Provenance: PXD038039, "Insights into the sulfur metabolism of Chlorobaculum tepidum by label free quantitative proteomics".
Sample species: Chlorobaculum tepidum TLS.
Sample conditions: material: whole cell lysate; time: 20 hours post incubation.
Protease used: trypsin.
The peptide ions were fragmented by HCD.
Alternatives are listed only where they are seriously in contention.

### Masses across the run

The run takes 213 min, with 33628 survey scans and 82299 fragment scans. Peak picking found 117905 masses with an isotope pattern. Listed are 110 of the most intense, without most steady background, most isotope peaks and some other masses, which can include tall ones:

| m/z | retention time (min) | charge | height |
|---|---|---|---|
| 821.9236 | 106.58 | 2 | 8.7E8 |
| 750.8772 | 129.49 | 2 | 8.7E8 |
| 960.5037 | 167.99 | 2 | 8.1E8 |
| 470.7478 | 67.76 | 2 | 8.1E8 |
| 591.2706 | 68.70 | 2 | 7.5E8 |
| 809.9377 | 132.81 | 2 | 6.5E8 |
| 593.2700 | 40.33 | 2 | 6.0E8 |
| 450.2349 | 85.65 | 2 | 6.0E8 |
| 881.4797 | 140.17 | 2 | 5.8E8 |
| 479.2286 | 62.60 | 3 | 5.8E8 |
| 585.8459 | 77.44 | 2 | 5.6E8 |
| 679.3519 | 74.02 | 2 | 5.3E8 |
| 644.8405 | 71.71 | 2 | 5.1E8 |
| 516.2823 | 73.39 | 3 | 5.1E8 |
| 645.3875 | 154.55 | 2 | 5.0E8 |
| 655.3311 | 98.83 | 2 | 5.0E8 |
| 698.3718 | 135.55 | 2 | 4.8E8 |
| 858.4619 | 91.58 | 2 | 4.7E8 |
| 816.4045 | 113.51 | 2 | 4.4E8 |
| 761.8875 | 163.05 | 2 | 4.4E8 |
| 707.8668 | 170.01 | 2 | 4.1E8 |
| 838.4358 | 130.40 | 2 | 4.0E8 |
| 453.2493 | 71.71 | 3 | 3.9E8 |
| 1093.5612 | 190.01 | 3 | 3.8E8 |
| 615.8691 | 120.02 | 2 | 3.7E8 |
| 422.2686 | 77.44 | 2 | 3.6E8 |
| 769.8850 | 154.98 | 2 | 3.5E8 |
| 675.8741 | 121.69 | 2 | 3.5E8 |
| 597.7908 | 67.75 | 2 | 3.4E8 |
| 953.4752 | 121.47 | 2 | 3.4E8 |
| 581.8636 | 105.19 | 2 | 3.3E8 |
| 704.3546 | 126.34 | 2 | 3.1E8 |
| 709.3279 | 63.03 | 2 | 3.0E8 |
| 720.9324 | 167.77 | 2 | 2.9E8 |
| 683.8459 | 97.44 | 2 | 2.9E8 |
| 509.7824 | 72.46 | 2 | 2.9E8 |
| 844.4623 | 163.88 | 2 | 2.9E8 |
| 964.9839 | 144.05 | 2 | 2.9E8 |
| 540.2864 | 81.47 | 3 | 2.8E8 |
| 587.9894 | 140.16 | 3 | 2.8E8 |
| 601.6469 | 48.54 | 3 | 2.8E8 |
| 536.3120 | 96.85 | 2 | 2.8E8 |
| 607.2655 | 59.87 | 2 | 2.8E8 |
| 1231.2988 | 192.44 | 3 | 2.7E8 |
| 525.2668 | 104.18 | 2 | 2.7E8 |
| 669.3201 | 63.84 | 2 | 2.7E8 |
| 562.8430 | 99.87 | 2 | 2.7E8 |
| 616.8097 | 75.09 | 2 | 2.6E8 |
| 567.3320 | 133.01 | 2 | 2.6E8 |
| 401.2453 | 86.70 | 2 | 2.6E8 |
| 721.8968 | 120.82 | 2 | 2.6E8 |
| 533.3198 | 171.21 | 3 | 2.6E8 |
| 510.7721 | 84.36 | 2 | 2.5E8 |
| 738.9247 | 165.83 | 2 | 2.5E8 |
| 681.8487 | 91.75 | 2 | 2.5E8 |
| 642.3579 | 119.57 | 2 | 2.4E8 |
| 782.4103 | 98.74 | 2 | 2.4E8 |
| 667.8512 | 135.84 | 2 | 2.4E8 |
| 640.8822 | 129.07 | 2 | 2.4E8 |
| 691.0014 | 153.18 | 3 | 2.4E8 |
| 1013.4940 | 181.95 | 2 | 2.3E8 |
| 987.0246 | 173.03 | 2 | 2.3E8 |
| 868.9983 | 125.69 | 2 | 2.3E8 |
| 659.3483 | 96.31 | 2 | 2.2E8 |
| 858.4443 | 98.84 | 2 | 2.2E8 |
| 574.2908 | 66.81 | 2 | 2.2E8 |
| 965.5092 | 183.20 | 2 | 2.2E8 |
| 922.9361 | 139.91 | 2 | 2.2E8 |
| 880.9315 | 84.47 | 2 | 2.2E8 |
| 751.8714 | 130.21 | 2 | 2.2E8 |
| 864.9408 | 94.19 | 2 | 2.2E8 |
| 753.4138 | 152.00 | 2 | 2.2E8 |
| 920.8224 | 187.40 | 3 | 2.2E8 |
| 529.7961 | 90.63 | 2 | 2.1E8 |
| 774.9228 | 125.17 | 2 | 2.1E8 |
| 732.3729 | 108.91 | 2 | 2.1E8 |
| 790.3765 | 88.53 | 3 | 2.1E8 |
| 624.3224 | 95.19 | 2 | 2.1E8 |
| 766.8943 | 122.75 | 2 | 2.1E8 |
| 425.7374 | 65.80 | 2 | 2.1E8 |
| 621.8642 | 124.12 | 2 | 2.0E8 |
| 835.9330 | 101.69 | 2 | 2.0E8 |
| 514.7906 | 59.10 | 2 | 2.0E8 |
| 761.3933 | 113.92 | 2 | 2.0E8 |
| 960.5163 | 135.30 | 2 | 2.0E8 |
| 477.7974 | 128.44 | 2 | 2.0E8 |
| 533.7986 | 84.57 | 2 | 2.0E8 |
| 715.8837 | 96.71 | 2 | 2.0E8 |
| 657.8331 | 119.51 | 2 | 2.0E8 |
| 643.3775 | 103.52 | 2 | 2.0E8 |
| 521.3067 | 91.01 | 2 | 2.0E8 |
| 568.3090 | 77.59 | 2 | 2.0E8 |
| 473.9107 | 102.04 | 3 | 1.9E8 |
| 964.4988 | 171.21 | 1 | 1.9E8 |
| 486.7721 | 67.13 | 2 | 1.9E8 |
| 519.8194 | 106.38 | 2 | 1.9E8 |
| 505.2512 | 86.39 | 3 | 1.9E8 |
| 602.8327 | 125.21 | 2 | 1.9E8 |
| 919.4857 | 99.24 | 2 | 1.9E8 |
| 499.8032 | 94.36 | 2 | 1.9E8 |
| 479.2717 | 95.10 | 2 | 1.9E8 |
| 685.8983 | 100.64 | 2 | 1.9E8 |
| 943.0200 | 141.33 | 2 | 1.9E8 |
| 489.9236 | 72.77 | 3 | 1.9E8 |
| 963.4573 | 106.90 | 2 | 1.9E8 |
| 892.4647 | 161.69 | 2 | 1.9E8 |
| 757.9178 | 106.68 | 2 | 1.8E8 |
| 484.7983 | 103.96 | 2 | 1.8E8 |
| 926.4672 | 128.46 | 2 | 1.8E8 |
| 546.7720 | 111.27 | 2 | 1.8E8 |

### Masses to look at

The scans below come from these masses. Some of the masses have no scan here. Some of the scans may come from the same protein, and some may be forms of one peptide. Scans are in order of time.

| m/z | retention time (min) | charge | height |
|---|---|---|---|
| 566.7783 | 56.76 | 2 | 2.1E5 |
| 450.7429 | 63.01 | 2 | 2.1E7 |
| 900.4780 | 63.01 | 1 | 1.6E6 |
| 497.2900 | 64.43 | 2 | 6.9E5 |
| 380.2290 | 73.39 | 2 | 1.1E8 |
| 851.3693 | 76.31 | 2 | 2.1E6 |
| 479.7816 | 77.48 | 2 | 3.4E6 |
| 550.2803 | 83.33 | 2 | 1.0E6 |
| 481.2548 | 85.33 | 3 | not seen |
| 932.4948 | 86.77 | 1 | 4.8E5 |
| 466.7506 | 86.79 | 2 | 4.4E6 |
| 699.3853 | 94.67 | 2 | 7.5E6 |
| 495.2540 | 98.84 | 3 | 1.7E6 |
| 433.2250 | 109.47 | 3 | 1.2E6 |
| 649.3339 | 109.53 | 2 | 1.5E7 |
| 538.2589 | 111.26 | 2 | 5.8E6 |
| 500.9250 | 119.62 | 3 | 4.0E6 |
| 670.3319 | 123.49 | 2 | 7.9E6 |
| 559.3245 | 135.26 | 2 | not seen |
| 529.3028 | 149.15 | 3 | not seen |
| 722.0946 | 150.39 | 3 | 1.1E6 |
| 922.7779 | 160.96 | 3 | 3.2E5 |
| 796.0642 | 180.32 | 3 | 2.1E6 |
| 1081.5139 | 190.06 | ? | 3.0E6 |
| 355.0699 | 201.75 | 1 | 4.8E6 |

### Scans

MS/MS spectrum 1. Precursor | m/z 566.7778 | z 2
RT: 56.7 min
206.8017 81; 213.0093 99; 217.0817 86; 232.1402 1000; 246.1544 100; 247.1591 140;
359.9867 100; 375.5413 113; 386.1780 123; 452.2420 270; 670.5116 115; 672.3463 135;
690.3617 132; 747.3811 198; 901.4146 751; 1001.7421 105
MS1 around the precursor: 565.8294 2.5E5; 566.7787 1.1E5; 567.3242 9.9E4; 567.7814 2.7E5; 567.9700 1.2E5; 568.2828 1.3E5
Fragment assignments:
y2	232.1402
b3	386.1780
y8(2+)	452.2420
y6-H2O	672.3463
y6	690.3617
y7	747.3811
b8	901.4146
Best hit: NDRGPFVDGR
Posterior probability: 90%
Lower-ranked matches: -

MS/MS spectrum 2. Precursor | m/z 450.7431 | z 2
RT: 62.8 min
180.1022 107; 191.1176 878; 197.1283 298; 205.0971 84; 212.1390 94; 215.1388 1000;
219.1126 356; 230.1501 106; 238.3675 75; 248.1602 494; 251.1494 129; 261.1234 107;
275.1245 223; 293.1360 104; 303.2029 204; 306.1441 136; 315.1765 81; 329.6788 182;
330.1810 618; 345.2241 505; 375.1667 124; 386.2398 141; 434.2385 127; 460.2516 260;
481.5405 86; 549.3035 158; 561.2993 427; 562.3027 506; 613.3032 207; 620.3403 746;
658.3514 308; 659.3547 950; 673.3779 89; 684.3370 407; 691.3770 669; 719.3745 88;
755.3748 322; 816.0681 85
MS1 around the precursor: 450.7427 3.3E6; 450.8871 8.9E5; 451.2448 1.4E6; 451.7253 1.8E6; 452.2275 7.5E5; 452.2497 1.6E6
Fragment assignments:
a2	215.1388
y6(2+)	329.6788
y3	345.2241
y4	460.2516
y5	561.2993
y6	658.3514
Best hit: EIPTDGIR
Posterior probability: 99%
Lower-ranked matches: -
Likely interfering peptide: FAAYM(ox)GVK (2+, m/z 451.73): b2 219.1126, y3 303.2029, y5 613.3032, y6 684.3370, y7 755.3748

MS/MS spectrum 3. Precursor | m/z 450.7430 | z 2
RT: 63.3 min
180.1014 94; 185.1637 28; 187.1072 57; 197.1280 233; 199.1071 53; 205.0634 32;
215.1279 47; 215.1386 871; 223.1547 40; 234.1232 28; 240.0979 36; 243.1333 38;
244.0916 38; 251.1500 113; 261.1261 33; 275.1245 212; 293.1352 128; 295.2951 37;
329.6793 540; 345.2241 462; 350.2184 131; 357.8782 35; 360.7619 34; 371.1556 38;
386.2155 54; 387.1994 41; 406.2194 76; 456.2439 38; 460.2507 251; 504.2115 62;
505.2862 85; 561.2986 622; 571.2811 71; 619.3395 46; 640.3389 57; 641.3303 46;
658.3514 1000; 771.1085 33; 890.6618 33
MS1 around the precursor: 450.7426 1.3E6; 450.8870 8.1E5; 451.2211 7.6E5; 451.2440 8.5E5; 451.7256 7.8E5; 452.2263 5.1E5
Same precursor as scan 2. The peaks in common include scan 2's y3, y4, y5, y6 and y6(2+).
Fragment assignments:
PT internal	199.1071
a2	215.1386
b2	243.1333
y6(2+)	329.6793
y3	345.2241
PTDG internal	371.1556
y4	460.2507
y5	561.2986
y6-H2O	640.3389
y6-NH3	641.3303
y6	658.3514
Best hit: EIPTDGIR
Posterior probability: 99%
Lower-ranked matches: -

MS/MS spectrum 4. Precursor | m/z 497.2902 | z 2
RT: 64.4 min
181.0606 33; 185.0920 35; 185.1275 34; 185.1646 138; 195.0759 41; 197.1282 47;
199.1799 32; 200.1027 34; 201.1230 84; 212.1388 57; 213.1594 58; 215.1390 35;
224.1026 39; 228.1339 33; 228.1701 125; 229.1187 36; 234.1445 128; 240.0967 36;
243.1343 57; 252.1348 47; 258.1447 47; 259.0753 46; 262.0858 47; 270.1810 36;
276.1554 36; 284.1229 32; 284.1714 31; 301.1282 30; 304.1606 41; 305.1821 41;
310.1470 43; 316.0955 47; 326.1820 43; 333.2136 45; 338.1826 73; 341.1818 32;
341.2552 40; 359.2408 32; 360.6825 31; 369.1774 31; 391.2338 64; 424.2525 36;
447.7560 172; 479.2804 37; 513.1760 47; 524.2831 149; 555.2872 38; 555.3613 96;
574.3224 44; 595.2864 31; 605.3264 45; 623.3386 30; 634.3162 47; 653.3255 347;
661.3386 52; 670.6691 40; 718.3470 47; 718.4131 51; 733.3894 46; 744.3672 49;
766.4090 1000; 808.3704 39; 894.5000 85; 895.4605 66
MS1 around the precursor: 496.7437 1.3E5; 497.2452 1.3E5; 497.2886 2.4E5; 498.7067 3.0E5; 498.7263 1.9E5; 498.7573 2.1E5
Fragment assignments:
IE-CO internal	215.1390
b2	228.1701
IE internal	243.1343
y2	338.1826
b3	341.2552
y7(2+)	447.7560
y4	524.2831
y5	653.3255
y6	766.4090
y7	894.5000
Best hit: VKIESVYR
Posterior probability: 99%
Lower-ranked matches: -

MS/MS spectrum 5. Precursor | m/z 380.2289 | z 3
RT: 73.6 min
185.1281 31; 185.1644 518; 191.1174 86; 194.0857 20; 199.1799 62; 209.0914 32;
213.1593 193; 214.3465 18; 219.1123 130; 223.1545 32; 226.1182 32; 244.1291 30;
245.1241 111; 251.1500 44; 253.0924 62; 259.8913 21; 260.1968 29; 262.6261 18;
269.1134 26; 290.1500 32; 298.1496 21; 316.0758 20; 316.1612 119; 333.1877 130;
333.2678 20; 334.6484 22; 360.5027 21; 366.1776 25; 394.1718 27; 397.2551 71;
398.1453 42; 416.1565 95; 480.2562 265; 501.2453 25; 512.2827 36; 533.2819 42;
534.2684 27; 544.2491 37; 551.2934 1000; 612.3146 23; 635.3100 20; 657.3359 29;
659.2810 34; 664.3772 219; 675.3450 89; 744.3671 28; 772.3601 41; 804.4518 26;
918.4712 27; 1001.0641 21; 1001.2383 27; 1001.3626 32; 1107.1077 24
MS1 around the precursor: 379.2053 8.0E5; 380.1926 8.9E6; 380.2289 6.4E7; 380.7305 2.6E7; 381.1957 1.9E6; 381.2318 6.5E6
Fragment assignments: nothing assigned
Best hit: unassigned

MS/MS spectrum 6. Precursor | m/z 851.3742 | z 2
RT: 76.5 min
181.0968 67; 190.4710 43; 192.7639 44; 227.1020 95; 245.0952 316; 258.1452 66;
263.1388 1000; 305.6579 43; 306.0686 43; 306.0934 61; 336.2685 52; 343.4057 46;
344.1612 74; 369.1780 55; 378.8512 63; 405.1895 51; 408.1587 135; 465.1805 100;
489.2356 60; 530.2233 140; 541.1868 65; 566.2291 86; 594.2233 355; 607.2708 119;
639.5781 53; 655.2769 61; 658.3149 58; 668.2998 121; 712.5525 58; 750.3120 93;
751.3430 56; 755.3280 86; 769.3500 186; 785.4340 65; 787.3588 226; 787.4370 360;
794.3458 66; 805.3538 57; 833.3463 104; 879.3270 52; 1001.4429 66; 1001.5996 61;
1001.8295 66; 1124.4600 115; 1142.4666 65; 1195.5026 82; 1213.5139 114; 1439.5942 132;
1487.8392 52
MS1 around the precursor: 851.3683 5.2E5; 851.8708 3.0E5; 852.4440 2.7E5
Fragment assignments:
y2	263.1388
y4	489.2356
b6	668.2998
b7	755.3280
b8-H2O	794.3458
b12-H2O	1124.4600
b12	1142.4666
b13-H2O	1195.5026
b13	1213.5139
b15	1439.5942
Best hit: TDQSVHSGGEGSAPEPF
Posterior probability: 85%
Lower-ranked matches: -

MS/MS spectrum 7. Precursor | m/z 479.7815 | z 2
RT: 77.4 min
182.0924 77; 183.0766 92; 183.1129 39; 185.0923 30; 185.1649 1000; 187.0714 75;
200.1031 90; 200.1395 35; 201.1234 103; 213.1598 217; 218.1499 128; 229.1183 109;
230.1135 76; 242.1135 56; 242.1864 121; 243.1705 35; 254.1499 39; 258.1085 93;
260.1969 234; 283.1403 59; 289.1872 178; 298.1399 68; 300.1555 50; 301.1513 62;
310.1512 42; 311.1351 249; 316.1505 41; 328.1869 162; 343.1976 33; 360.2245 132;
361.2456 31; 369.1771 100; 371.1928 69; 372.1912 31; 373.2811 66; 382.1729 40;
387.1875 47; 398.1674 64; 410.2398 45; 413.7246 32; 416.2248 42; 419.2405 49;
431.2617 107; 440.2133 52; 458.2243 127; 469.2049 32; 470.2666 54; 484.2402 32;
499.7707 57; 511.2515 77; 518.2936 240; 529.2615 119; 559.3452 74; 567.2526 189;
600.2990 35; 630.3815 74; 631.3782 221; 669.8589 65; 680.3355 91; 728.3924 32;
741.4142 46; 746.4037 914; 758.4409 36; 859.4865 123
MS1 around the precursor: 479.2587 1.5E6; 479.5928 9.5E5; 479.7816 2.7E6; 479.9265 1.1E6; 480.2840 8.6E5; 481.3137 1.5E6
Fragment assignments:
a2	185.1649
y2-H2O	200.1395
y2-NH3	201.1234
b2	213.1598
y2	218.1499
ID internal	229.1183
SAA internal	230.1135
y3	289.1872
DLS-H2O internal	298.1399
SAAA internal	301.1513
DLS internal	316.1505
b3	328.1869
y4-NH3	343.1976
y4	360.2245
DLSA internal	387.1875
y5	431.2617
y6	518.2936
y7	631.3782
y8-H2O	728.3924
b8	741.4142
y8	746.4037
y9	859.4865
Best hit: VIDLSAAAAK
Posterior probability: 99%
Lower-ranked matches: -
Likely interfering peptide: QAQAGELKL (2+, m/z 479.27): b2 200.1031, y2 260.1969, y3 373.2811, y5 559.3452, y6 630.3815, y7 758.4409

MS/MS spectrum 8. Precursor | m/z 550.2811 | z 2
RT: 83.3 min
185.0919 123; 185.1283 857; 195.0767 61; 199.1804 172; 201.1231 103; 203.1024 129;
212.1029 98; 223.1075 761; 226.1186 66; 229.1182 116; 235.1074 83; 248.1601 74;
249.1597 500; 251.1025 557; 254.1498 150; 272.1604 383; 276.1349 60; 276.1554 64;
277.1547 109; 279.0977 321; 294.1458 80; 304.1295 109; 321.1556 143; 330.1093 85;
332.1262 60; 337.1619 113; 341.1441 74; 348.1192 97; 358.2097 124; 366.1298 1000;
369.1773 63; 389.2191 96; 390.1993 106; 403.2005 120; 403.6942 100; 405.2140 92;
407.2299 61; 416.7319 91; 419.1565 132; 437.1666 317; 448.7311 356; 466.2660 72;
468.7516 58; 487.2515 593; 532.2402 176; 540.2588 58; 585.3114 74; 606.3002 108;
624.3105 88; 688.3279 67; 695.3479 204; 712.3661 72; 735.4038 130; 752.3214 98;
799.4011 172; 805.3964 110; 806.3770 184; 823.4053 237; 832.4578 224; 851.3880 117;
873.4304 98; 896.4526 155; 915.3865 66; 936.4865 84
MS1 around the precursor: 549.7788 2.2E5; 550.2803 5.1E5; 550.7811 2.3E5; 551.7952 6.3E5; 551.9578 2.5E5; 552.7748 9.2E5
Fragment assignments:
b2-H2O	185.0919
b2	203.1024
y2	248.1601
a3	272.1604
b4-H2O	369.1773
y8-CH4SO(2+)	416.7319
y8(2+)	448.7311
y4	466.2660
y6-NH3	695.3479
y6	712.3661
y7-CH4SO	735.4038
y7	799.4011
a8	823.4053
y8-CH4SO	832.4578
b8	851.3880
y8	896.4526
Best hit: TTPSM(ox)VAFTK at M+1
Posterior probability: 40%
Lower-ranked matches: IYQEAPNHK, probability 20%
The fragments do not clearly separate these candidates.

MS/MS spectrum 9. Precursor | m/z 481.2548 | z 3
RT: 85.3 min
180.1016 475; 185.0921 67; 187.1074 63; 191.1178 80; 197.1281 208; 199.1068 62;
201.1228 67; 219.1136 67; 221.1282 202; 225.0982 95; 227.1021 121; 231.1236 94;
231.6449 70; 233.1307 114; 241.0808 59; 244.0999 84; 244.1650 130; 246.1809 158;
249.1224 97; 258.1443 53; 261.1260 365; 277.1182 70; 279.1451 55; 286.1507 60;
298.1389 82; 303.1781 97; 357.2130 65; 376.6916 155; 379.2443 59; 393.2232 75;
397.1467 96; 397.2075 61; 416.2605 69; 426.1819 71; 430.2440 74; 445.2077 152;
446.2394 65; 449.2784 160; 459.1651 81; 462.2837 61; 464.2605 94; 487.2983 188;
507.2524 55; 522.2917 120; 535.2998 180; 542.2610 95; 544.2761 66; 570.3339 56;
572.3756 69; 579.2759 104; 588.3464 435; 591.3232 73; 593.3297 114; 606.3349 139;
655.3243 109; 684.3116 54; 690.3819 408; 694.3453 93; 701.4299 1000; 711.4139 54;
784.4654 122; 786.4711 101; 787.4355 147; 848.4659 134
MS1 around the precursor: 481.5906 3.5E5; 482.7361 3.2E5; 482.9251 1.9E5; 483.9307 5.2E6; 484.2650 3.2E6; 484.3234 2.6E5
Fragment assignments:
y2	246.1809
y3-H2O	357.2130
b6(2+)	376.6916
b3	379.2443
b4-CH4SO	462.2837
y4	522.2917
b5-CH4SO	591.3232
y5	593.3297
b5	655.3243
y6	690.3819
y7	787.4355
Best hit: KHIM(ox)EPPAFEVK
Posterior probability: 99%
Lower-ranked matches: -

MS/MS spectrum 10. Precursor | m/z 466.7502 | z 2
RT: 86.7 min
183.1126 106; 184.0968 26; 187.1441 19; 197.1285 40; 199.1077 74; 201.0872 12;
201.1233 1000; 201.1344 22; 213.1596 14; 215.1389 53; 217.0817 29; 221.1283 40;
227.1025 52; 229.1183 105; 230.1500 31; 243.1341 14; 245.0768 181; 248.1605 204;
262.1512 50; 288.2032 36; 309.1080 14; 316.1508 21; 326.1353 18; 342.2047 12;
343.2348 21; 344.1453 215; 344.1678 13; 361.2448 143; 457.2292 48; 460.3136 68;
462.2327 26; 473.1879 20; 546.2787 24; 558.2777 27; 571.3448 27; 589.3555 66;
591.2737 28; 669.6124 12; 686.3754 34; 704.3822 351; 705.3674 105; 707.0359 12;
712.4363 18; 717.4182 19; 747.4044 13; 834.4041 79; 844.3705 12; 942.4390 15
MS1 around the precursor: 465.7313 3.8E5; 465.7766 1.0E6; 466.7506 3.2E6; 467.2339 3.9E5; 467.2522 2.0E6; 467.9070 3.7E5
Fragment assignments:
LT-CO internal	187.1441
LT-H2O internal	197.1285
a2	201.1233
VL internal	213.1596
LT internal	215.1389
DE-CO internal	217.0817
b2	229.1183
y2-H2O	230.1500
DE internal	245.0768
y2	248.1605
a3	316.1508
b3-H2O	326.1353
EVL internal	342.2047
y3-H2O	343.2348
b3	344.1453
y3	361.2448
LDEV internal	457.2292
y4	460.3136
b4	473.1879
y5-H2O	571.3448
y5	589.3555
y6-H2O	686.3754
y6	704.3822
Best hit: DLDEVLTK
Posterior probability: 99%
Lower-ranked matches: -

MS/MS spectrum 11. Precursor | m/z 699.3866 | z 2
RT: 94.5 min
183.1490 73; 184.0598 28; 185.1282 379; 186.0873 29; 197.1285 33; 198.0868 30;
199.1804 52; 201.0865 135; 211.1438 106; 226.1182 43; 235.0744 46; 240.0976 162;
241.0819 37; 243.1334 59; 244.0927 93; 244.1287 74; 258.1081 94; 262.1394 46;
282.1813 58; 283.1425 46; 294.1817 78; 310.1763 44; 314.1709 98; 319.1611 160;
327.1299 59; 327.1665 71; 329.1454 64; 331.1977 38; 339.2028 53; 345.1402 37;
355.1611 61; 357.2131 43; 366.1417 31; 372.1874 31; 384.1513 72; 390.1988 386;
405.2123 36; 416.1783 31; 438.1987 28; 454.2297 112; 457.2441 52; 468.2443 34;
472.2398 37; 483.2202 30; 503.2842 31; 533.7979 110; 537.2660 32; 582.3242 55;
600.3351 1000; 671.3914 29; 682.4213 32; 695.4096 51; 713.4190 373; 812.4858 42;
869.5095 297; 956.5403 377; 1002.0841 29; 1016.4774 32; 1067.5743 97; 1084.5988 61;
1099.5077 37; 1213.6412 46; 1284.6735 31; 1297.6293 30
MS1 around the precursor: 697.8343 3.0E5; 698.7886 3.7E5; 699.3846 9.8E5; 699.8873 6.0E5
Fragment assignments:
LP-CO internal	183.1490
b2	185.1282
AE internal	201.0865
LP internal	211.1438
EQ-H2O internal	240.0976
AGD internal	244.0927
y2-H2O	244.1287
EQ internal	258.1081
y2	262.1394
PIA internal	282.1813
b3	314.1709
y3	319.1611
EQS-H2O internal	327.1299
AEQ internal	329.1454
PIAG internal	339.2028
EQS internal	345.1402
y7(2+)	357.2131
y4-H2O	372.1874
y4	390.1988
AEQS internal	416.1783
PIAGD internal	454.2297
y5	503.2842
y11-H2O(2+)	533.7979
y6-H2O	582.3242
y6	600.3351
y7-H2O	695.4096
y7	713.4190
y8	812.4858
y9	869.5095
y10	956.5403
y11-NH3	1067.5743
y11	1084.5988
y12	1213.6412
y13	1284.6735
Best hit: IAEQSGVLPIAGDK
Posterior probability: 99%
Lower-ranked matches: -

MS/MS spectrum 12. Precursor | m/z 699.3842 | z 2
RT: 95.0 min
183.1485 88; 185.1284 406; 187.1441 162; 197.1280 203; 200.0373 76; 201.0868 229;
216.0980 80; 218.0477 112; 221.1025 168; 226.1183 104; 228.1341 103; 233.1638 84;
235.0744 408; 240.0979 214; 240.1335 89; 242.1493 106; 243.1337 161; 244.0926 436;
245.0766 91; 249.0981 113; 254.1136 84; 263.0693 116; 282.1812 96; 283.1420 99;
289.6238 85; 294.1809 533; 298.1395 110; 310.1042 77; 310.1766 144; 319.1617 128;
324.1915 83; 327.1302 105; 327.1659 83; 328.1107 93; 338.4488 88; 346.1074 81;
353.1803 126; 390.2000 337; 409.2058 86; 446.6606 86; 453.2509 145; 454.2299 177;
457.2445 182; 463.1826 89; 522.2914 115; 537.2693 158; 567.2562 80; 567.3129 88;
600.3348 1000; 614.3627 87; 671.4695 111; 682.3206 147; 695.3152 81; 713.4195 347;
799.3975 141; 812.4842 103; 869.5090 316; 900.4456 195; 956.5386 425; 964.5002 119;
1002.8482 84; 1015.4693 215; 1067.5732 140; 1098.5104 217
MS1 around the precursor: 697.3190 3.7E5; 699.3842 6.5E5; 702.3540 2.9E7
Same precursor as scan 11. Recurring here: that scan's b2, y3, y4, y6, y7, y8, y9 and y10.
Fragment assignments:
b2	185.1284
IAG internal	242.1493
AGD internal	244.0926
PIA internal	282.1812
y3	319.1617
y4	390.2000
PIAGD internal	454.2299
y6	600.3348
y7	713.4195
y8	812.4842
y9	869.5090
y10	956.5386
y11-NH3	1067.5732
Best hit: IAEQSGVLPIAGDK
Posterior probability: 99%
Lower-ranked matches: -

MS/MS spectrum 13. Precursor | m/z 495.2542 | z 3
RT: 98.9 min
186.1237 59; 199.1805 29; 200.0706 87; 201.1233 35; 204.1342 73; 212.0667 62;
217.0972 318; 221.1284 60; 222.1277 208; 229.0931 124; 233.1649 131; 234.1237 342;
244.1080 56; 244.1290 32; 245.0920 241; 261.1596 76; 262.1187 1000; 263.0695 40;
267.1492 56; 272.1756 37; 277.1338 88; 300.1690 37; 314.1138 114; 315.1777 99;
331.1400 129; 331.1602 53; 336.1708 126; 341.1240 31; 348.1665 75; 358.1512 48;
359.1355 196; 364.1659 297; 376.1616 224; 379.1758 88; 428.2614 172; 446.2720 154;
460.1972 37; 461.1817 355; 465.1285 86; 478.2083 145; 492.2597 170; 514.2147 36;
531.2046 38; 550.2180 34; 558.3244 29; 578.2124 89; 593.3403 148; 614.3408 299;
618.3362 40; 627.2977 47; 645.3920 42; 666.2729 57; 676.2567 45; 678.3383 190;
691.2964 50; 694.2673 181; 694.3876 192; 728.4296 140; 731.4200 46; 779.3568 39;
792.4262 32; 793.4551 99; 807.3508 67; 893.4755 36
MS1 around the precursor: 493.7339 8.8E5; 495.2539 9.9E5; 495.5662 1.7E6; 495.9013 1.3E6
Fragment assignments:
b2	263.0695
y5	446.2720
b4	465.1285
b5-CH4SO	514.2147
a5	550.2180
b5	578.2124
y6	593.3403
b6-CH4SO	627.2977
b6	691.2964
y7	694.3876
y8	793.4551
Best hit: M(ox)DSDLIVTFGGGKK
Posterior probability: 90%
Lower-ranked matches: -
Likely interfering peptide: KDDDGYIWIM(ox)GR (3+, m/z 495.57): b2 244.1290, y3 379.1758, y4 492.2597, b5 531.2046, y5 678.3383, b6 694.2673, b7 807.3508

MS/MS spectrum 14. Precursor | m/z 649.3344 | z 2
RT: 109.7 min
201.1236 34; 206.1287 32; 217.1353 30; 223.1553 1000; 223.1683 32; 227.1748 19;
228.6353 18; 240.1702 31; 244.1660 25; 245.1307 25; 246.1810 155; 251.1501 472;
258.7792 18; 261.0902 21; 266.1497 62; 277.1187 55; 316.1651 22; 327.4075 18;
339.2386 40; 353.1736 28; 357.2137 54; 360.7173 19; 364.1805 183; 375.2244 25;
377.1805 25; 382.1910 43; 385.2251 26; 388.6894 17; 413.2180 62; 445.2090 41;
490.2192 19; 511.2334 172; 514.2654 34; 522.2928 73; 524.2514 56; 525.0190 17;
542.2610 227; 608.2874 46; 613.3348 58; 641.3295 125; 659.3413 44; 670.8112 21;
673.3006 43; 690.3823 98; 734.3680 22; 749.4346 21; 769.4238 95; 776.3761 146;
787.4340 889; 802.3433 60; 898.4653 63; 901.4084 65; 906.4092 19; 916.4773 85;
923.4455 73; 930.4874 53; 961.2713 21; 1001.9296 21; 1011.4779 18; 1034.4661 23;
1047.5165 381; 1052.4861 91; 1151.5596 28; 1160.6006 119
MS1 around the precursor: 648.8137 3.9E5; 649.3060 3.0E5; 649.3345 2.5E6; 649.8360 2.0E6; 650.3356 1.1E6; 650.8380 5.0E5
Relative to scan 9, the neutral mass is about 144.09 Da lighter. Recurring here: that scan's y2, y4, y6 and y7. Shifted by that mass: scan 9's b5 to 511.2334 (b4 here).
Fragment assignments:
IM-CO internal	217.1353
a2	223.1553
IM internal	245.1307
y2	246.1810
b2	251.1501
ME internal	261.0902
PPA internal	266.1497
FE internal	277.1187
PAF internal	316.1651
b6(2+)	353.1736
y3-H2O	357.2137
b3-H2O	364.1805
y3	375.2244
b3	382.1910
b7(2+)	388.6894
PPAF internal	413.2180
PAFE internal	445.2090
b4	511.2334
y4	522.2928
PPAFE internal	542.2610
b5	608.2874
PPAFEV internal	641.3295
y6	690.3823
y7-H2O	769.4238
b7	776.3761
y7	787.4340
y8-H2O	898.4653
y8	916.4773
b8	923.4455
y9	1047.5165
b9	1052.4861
b10	1151.5596
y10	1160.6006
Best hit: HIMEPPAFEVK
Posterior probability: 99%
Lower-ranked matches: -

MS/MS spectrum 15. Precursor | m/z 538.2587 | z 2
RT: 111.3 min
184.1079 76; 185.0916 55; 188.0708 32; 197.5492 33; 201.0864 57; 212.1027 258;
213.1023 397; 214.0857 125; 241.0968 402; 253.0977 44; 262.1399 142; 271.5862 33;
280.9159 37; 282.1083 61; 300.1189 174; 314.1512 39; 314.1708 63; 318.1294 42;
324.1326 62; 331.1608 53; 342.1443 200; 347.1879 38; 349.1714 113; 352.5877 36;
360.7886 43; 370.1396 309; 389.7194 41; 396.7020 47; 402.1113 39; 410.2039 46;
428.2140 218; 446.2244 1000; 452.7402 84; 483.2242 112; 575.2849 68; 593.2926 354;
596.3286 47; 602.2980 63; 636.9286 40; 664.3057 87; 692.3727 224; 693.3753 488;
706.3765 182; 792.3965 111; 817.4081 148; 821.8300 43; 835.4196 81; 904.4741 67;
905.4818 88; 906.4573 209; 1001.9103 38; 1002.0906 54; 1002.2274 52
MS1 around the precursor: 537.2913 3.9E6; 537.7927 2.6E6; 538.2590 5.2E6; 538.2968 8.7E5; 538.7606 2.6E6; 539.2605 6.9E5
Fragment assignments: nothing assigned
Best hit: no reliable match

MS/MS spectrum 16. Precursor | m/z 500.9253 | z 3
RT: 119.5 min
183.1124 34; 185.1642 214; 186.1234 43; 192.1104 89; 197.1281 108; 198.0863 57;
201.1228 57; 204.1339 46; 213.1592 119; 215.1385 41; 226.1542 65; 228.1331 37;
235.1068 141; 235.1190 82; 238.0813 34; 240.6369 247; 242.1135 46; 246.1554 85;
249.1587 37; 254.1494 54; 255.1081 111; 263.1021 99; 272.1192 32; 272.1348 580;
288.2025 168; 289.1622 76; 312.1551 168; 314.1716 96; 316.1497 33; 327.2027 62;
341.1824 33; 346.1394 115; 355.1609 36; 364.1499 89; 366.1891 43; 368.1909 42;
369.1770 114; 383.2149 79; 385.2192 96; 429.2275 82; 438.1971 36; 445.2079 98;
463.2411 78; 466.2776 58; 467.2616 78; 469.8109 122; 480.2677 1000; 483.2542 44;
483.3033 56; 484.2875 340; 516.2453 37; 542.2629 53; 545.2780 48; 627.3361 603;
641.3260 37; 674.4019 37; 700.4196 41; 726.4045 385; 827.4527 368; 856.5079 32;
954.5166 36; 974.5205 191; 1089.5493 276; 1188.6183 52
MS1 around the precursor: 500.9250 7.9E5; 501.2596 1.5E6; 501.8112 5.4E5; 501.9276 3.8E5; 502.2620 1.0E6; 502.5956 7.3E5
Fragment assignments:
TV-H2O internal	183.1124
y3(2+)	192.1104
PV internal	197.1281
b3-H2O	198.0863
TV internal	201.1228
DF-CO internal	235.1068
PH internal	235.1190
y4(2+)	240.6369
SGP internal	242.1135
y2	246.1554
GPV internal	254.1494
DF internal	263.1021
PVD internal	312.1551
y5(2+)	314.1716
SGPV internal	341.1824
DFT-H2O internal	346.1394
DFT internal	364.1499
y3-NH3	366.1891
GPVD internal	369.1770
y3	383.2149
y11(3+)	429.2275
y4-NH3	463.2411
y4	480.2677
y9(2+)	545.2780
y5	627.3361
y6	726.4045
y7	827.4527
y8	974.5205
y9	1089.5493
y10	1188.6183
Best hit: ASGPVDFTVFPHAR
Posterior probability: 99%
Lower-ranked matches: -

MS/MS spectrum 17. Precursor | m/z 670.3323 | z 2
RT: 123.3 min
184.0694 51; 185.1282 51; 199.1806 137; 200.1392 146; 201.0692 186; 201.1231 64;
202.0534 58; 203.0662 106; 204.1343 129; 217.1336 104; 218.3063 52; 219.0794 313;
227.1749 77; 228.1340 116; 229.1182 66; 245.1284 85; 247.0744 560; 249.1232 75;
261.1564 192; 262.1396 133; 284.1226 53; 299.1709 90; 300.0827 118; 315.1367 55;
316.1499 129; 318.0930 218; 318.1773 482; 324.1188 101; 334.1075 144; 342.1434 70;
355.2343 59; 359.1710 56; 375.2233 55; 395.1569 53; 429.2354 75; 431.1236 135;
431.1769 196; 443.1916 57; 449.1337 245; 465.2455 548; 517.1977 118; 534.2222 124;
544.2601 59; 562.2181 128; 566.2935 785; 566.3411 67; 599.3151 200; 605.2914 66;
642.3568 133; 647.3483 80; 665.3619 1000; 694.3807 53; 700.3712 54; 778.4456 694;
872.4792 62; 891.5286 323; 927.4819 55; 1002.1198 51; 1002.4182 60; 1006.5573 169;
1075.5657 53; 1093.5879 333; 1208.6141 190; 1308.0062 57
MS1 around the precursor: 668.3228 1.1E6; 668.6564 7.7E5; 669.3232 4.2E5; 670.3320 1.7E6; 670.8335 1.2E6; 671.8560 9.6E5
Fragment assignments:
LI-CO internal	199.1806
VT internal	201.1231
DS internal	203.0662
y2	204.1343
a2	219.0794
LI internal	227.1749
DL internal	229.1182
b2	247.0744
TF internal	249.1232
y3	261.1564
DSD-H2O internal	300.0827
SDL internal	316.1499
DSD internal	318.0930
y4	318.1773
b3	334.1075
SDLI internal	429.2354
b4-H2O	431.1236
DSDL internal	431.1769
b4	449.1337
y5	465.2455
a5	534.2222
b5	562.2181
y6	566.2935
y7-H2O	647.3483
y7	665.3619
y8	778.4456
y9	891.5286
y10	1006.5573
y11	1093.5879
y12	1208.6141
Best hit: MDSDLIVTFGGGK
Posterior probability: 99%
Lower-ranked matches: -

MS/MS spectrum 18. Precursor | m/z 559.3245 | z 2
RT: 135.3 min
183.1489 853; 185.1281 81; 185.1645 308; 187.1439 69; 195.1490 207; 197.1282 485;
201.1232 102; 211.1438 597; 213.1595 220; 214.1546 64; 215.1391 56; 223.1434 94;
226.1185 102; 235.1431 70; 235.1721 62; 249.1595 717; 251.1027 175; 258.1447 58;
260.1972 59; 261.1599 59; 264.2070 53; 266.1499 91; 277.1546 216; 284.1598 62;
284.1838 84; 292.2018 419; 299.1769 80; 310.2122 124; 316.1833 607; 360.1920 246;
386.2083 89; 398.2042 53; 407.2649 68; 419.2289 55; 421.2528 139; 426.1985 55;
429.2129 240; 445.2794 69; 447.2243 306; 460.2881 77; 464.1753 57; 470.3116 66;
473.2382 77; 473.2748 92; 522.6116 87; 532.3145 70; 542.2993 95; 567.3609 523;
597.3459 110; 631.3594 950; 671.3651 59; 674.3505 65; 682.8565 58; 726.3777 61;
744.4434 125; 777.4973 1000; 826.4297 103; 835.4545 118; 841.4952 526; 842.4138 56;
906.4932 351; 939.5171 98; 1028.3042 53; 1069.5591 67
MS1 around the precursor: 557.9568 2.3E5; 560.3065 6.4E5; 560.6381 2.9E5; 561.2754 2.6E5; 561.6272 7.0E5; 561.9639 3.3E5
Fragment assignments:
a2	249.1595
b2	277.1546
y5-CH4SO(2+)	284.1838
y5(2+)	316.1833
M(ox)IV internal	360.1920
y7(2+)	421.2528
y4-CH4SO	470.3116
y5-CH4SO	567.3609
y5	631.3594
y6	744.4434
y7-CH4SO	777.4973
y7	841.4952
Best hit: YLPLPM(ox)IVR
Posterior probability: 90%
Lower-ranked matches: -

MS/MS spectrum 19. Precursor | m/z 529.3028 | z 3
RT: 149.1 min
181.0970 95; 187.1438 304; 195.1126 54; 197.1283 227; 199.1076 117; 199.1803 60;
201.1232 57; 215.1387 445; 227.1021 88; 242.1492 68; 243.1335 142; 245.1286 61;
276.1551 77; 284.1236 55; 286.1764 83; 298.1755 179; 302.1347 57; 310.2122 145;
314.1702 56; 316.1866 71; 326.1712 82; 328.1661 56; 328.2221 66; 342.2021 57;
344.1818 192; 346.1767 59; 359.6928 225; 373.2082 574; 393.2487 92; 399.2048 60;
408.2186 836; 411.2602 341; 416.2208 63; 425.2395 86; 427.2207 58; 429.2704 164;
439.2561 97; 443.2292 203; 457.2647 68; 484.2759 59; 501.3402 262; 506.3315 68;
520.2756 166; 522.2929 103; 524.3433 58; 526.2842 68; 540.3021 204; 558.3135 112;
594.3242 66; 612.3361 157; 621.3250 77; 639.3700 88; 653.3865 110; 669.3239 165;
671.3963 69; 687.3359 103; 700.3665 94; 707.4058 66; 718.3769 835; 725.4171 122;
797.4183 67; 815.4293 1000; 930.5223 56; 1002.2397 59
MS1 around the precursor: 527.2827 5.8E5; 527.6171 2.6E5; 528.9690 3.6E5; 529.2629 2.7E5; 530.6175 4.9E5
Fragment assignments:
PT-H2O internal	181.0970
a2	187.1438
PP internal	195.1126
b2-H2O	197.1283
PT internal	199.1076
b2	215.1387
PE internal	227.1021
IE internal	243.1335
FP internal	245.1286
y2	276.1551
TLT-H2O internal	298.1755
b3-H2O	310.2122
TLT internal	316.1866
EVP internal	326.1712
PTF-H2O internal	328.1661
b3	328.2221
IEV internal	342.2021
TIE internal	344.1818
PTF internal	346.1767
y6(2+)	359.6928
y3	373.2082
y7(2+)	408.2186
b4-H2O	411.2602
b4	429.2704
IEVP internal	439.2561
PPTF internal	443.2292
LTIE internal	457.2647
y4	520.2756
b5-H2O	524.3433
y5	621.3250
b6-H2O	653.3865
PPTFPE internal	669.3239
b6	671.3963
y6-H2O	700.3665
y6	718.3769
y7-H2O	797.4183
y7	815.4293
Best hit: ITLTIEVPPTFPEK at M+1
Posterior probability: 99%
Lower-ranked matches: -

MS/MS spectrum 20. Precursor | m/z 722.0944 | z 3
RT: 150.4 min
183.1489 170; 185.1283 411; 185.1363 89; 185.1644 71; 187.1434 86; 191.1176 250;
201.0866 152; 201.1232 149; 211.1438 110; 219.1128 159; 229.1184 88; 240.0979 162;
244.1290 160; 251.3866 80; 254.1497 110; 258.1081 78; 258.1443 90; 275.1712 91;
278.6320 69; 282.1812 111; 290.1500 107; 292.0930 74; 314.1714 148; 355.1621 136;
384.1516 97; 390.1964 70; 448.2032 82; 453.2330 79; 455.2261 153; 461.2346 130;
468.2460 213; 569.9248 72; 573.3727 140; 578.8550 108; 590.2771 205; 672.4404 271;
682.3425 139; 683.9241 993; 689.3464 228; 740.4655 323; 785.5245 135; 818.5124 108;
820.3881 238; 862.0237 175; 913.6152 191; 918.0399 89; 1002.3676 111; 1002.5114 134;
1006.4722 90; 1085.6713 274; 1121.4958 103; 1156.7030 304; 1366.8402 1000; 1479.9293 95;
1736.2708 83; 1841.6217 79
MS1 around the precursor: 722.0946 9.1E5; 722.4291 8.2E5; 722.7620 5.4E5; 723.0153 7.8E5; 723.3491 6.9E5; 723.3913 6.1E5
Relative to scan 11, the neutral mass is about 766.50 Da heavier. Shared peaks include scan 11's b2 and b3. Shifted by that mass, divided by the ion's charge: scan 11's y3 to 1085.6713 (y10 here), y4 to 1156.7030 (y11 here), y6 to 1366.8402 (y13 here), y7 to 1479.9293 (y14 here), y7(2+) to 740.4655 (y14(2+) here).
Fragment assignments:
LP-CO internal	183.1489
b2	185.1283
AE internal	201.0866
LP internal	211.1438
EQ-H2O internal	240.0979
DK internal	244.1290
EQ internal	258.1081
PIA internal	282.1812
b3	314.1714
y5	573.3727
y11(2+)	578.8550
y6	672.4404
y13(2+)	683.9241
y14(2+)	740.4655
y7	785.5245
y16(2+)	818.5124
y17(2+)	862.0237
y8	913.6152
y10	1085.6713
y11	1156.7030
y13	1366.8402
y14	1479.9293
Best hit: IAEQSGVLPIAGDKIVLITAR
Posterior probability: 99%
Lower-ranked matches: -

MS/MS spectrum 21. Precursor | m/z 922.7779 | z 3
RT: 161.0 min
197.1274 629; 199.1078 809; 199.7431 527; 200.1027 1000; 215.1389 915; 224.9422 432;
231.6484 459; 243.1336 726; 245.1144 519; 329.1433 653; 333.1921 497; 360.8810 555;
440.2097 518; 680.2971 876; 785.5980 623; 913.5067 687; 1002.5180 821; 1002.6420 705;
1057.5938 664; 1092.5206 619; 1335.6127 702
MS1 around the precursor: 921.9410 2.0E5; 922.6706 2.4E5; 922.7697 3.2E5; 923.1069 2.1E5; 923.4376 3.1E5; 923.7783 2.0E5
Fragment assignments: nothing assigned
Best hit: not identified

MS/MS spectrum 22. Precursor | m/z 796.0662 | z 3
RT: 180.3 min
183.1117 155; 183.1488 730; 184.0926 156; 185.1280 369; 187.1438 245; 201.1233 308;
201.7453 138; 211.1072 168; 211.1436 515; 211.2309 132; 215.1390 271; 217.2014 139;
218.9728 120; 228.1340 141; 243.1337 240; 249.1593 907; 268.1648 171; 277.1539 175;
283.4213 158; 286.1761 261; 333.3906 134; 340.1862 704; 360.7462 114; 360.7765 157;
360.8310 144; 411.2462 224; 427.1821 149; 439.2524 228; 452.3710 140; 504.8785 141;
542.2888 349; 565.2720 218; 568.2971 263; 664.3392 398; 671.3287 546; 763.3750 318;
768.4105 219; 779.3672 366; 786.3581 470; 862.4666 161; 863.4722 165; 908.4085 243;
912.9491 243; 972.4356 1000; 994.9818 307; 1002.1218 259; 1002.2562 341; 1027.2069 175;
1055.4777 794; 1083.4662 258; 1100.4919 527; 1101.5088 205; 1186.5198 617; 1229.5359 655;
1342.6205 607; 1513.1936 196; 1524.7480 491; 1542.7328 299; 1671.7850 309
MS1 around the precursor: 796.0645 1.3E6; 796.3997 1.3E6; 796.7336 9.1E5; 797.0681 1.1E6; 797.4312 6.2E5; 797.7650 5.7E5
Fragment assignments:
a2	249.1593
b2	277.1539
PLE internal	340.1862
y3	411.2462
PLEV internal	439.2524
y4	542.2888
PLEVE internal	568.2971
y5	671.3287
y6	786.3581
y7	972.4356
y8-NH3	1083.4662
y8	1100.4919
y9	1229.5359
y10	1342.6205
y12	1542.7328
y13	1671.7850
Best hit: IYPLEVESLLEQWDEMHVR
Posterior probability: 99%
Lower-ranked matches: -

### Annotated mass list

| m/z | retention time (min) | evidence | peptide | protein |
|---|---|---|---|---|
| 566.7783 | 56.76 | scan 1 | NDRGPFVDGR | rlpA-2 |
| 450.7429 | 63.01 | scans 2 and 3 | EIPTDGIR | Osmotically inducible protein C (Q8KDU5) |
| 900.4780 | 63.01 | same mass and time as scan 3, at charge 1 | EIPTDGIR | Osmotically inducible protein C (Q8KDU5) |
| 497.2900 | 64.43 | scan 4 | VKIESVYR | rlpA-2 |
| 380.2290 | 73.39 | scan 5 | unknown | - |
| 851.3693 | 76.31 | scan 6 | TDQSVHSGGEGSAPEPF | Osmotically inducible protein C (Q8KDU5) |
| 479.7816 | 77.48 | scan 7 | VIDLSAAAAK | rlpA-2 |
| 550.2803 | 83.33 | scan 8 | TTPSM(ox)VAFTK at M+1 (only a guess) | dnaK, if the peptide is right |
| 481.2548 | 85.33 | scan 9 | KHIM(ox)EPPAFEVK | Osmotically inducible protein C (Q8KDU5) |
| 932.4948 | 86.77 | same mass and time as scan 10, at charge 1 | DLDEVLTK | DUF4136 domain-containing protein (Q8KCA5) |
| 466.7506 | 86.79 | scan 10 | DLDEVLTK | DUF4136 domain-containing protein (Q8KCA5) |
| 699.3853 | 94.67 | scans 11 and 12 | IAEQSGVLPIAGDK | Nudix/MutT family protein (Q8KEG0) |
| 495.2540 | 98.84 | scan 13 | M(ox)DSDLIVTFGGGKK | Osmotically inducible protein C (Q8KDU5) |
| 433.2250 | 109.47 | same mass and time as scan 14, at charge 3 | HIMEPPAFEVK | Osmotically inducible protein C (Q8KDU5) |
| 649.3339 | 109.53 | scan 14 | HIMEPPAFEVK | Osmotically inducible protein C (Q8KDU5) |
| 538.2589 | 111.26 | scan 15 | unknown | - |
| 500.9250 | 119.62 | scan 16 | ASGPVDFTVFPHAR | DUF4136 domain-containing protein (Q8KCA5) |
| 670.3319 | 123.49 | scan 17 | MDSDLIVTFGGGK | Osmotically inducible protein C (Q8KDU5) |
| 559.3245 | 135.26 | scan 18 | YLPLPM(ox)IVR | rlpA-2 |
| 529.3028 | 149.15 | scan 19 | ITLTIEVPPTFPEK at M+1 | Osmotically inducible protein C (Q8KDU5) |
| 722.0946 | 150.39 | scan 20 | IAEQSGVLPIAGDKIVLITAR | Nudix/MutT family protein (Q8KEG0) |
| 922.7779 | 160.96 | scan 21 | unknown | - |
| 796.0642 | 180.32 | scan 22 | IYPLEVESLLEQWDEMHVR | Nudix/MutT family protein (Q8KEG0) |
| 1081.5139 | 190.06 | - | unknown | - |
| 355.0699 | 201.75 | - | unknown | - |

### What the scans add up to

- Scans 1, 4, 7 and 18: 4 peptides of Probable endolytic peptidoglycan transglycosylase RlpA (rlpA-2, Q8KA94). These scans cover residues 108-116, 131-150 and 162-169 of its 169 residues.
- Scans 2, 3, 6, 9, 13, 14, 17 and 19: 7 peptides of Osmotically inducible protein C (CT0949, Q8KDU5). These scans cover residues 1-14, 26-42, 65-72, 89-102 and 118-129 of its 135 residues.
- Scans 10 and 16: 2 peptides of DUF4136 domain-containing protein (CT1519, Q8KCA5). These scans cover residues 82-95 and 178-185 of its 195 residues.
- Scans 11, 12, 20 and 22: 3 peptides of Nudix/MutT family protein (CT0729, Q8KEG0). These scans cover residues 8-28 and 85-103 of its 136 residues.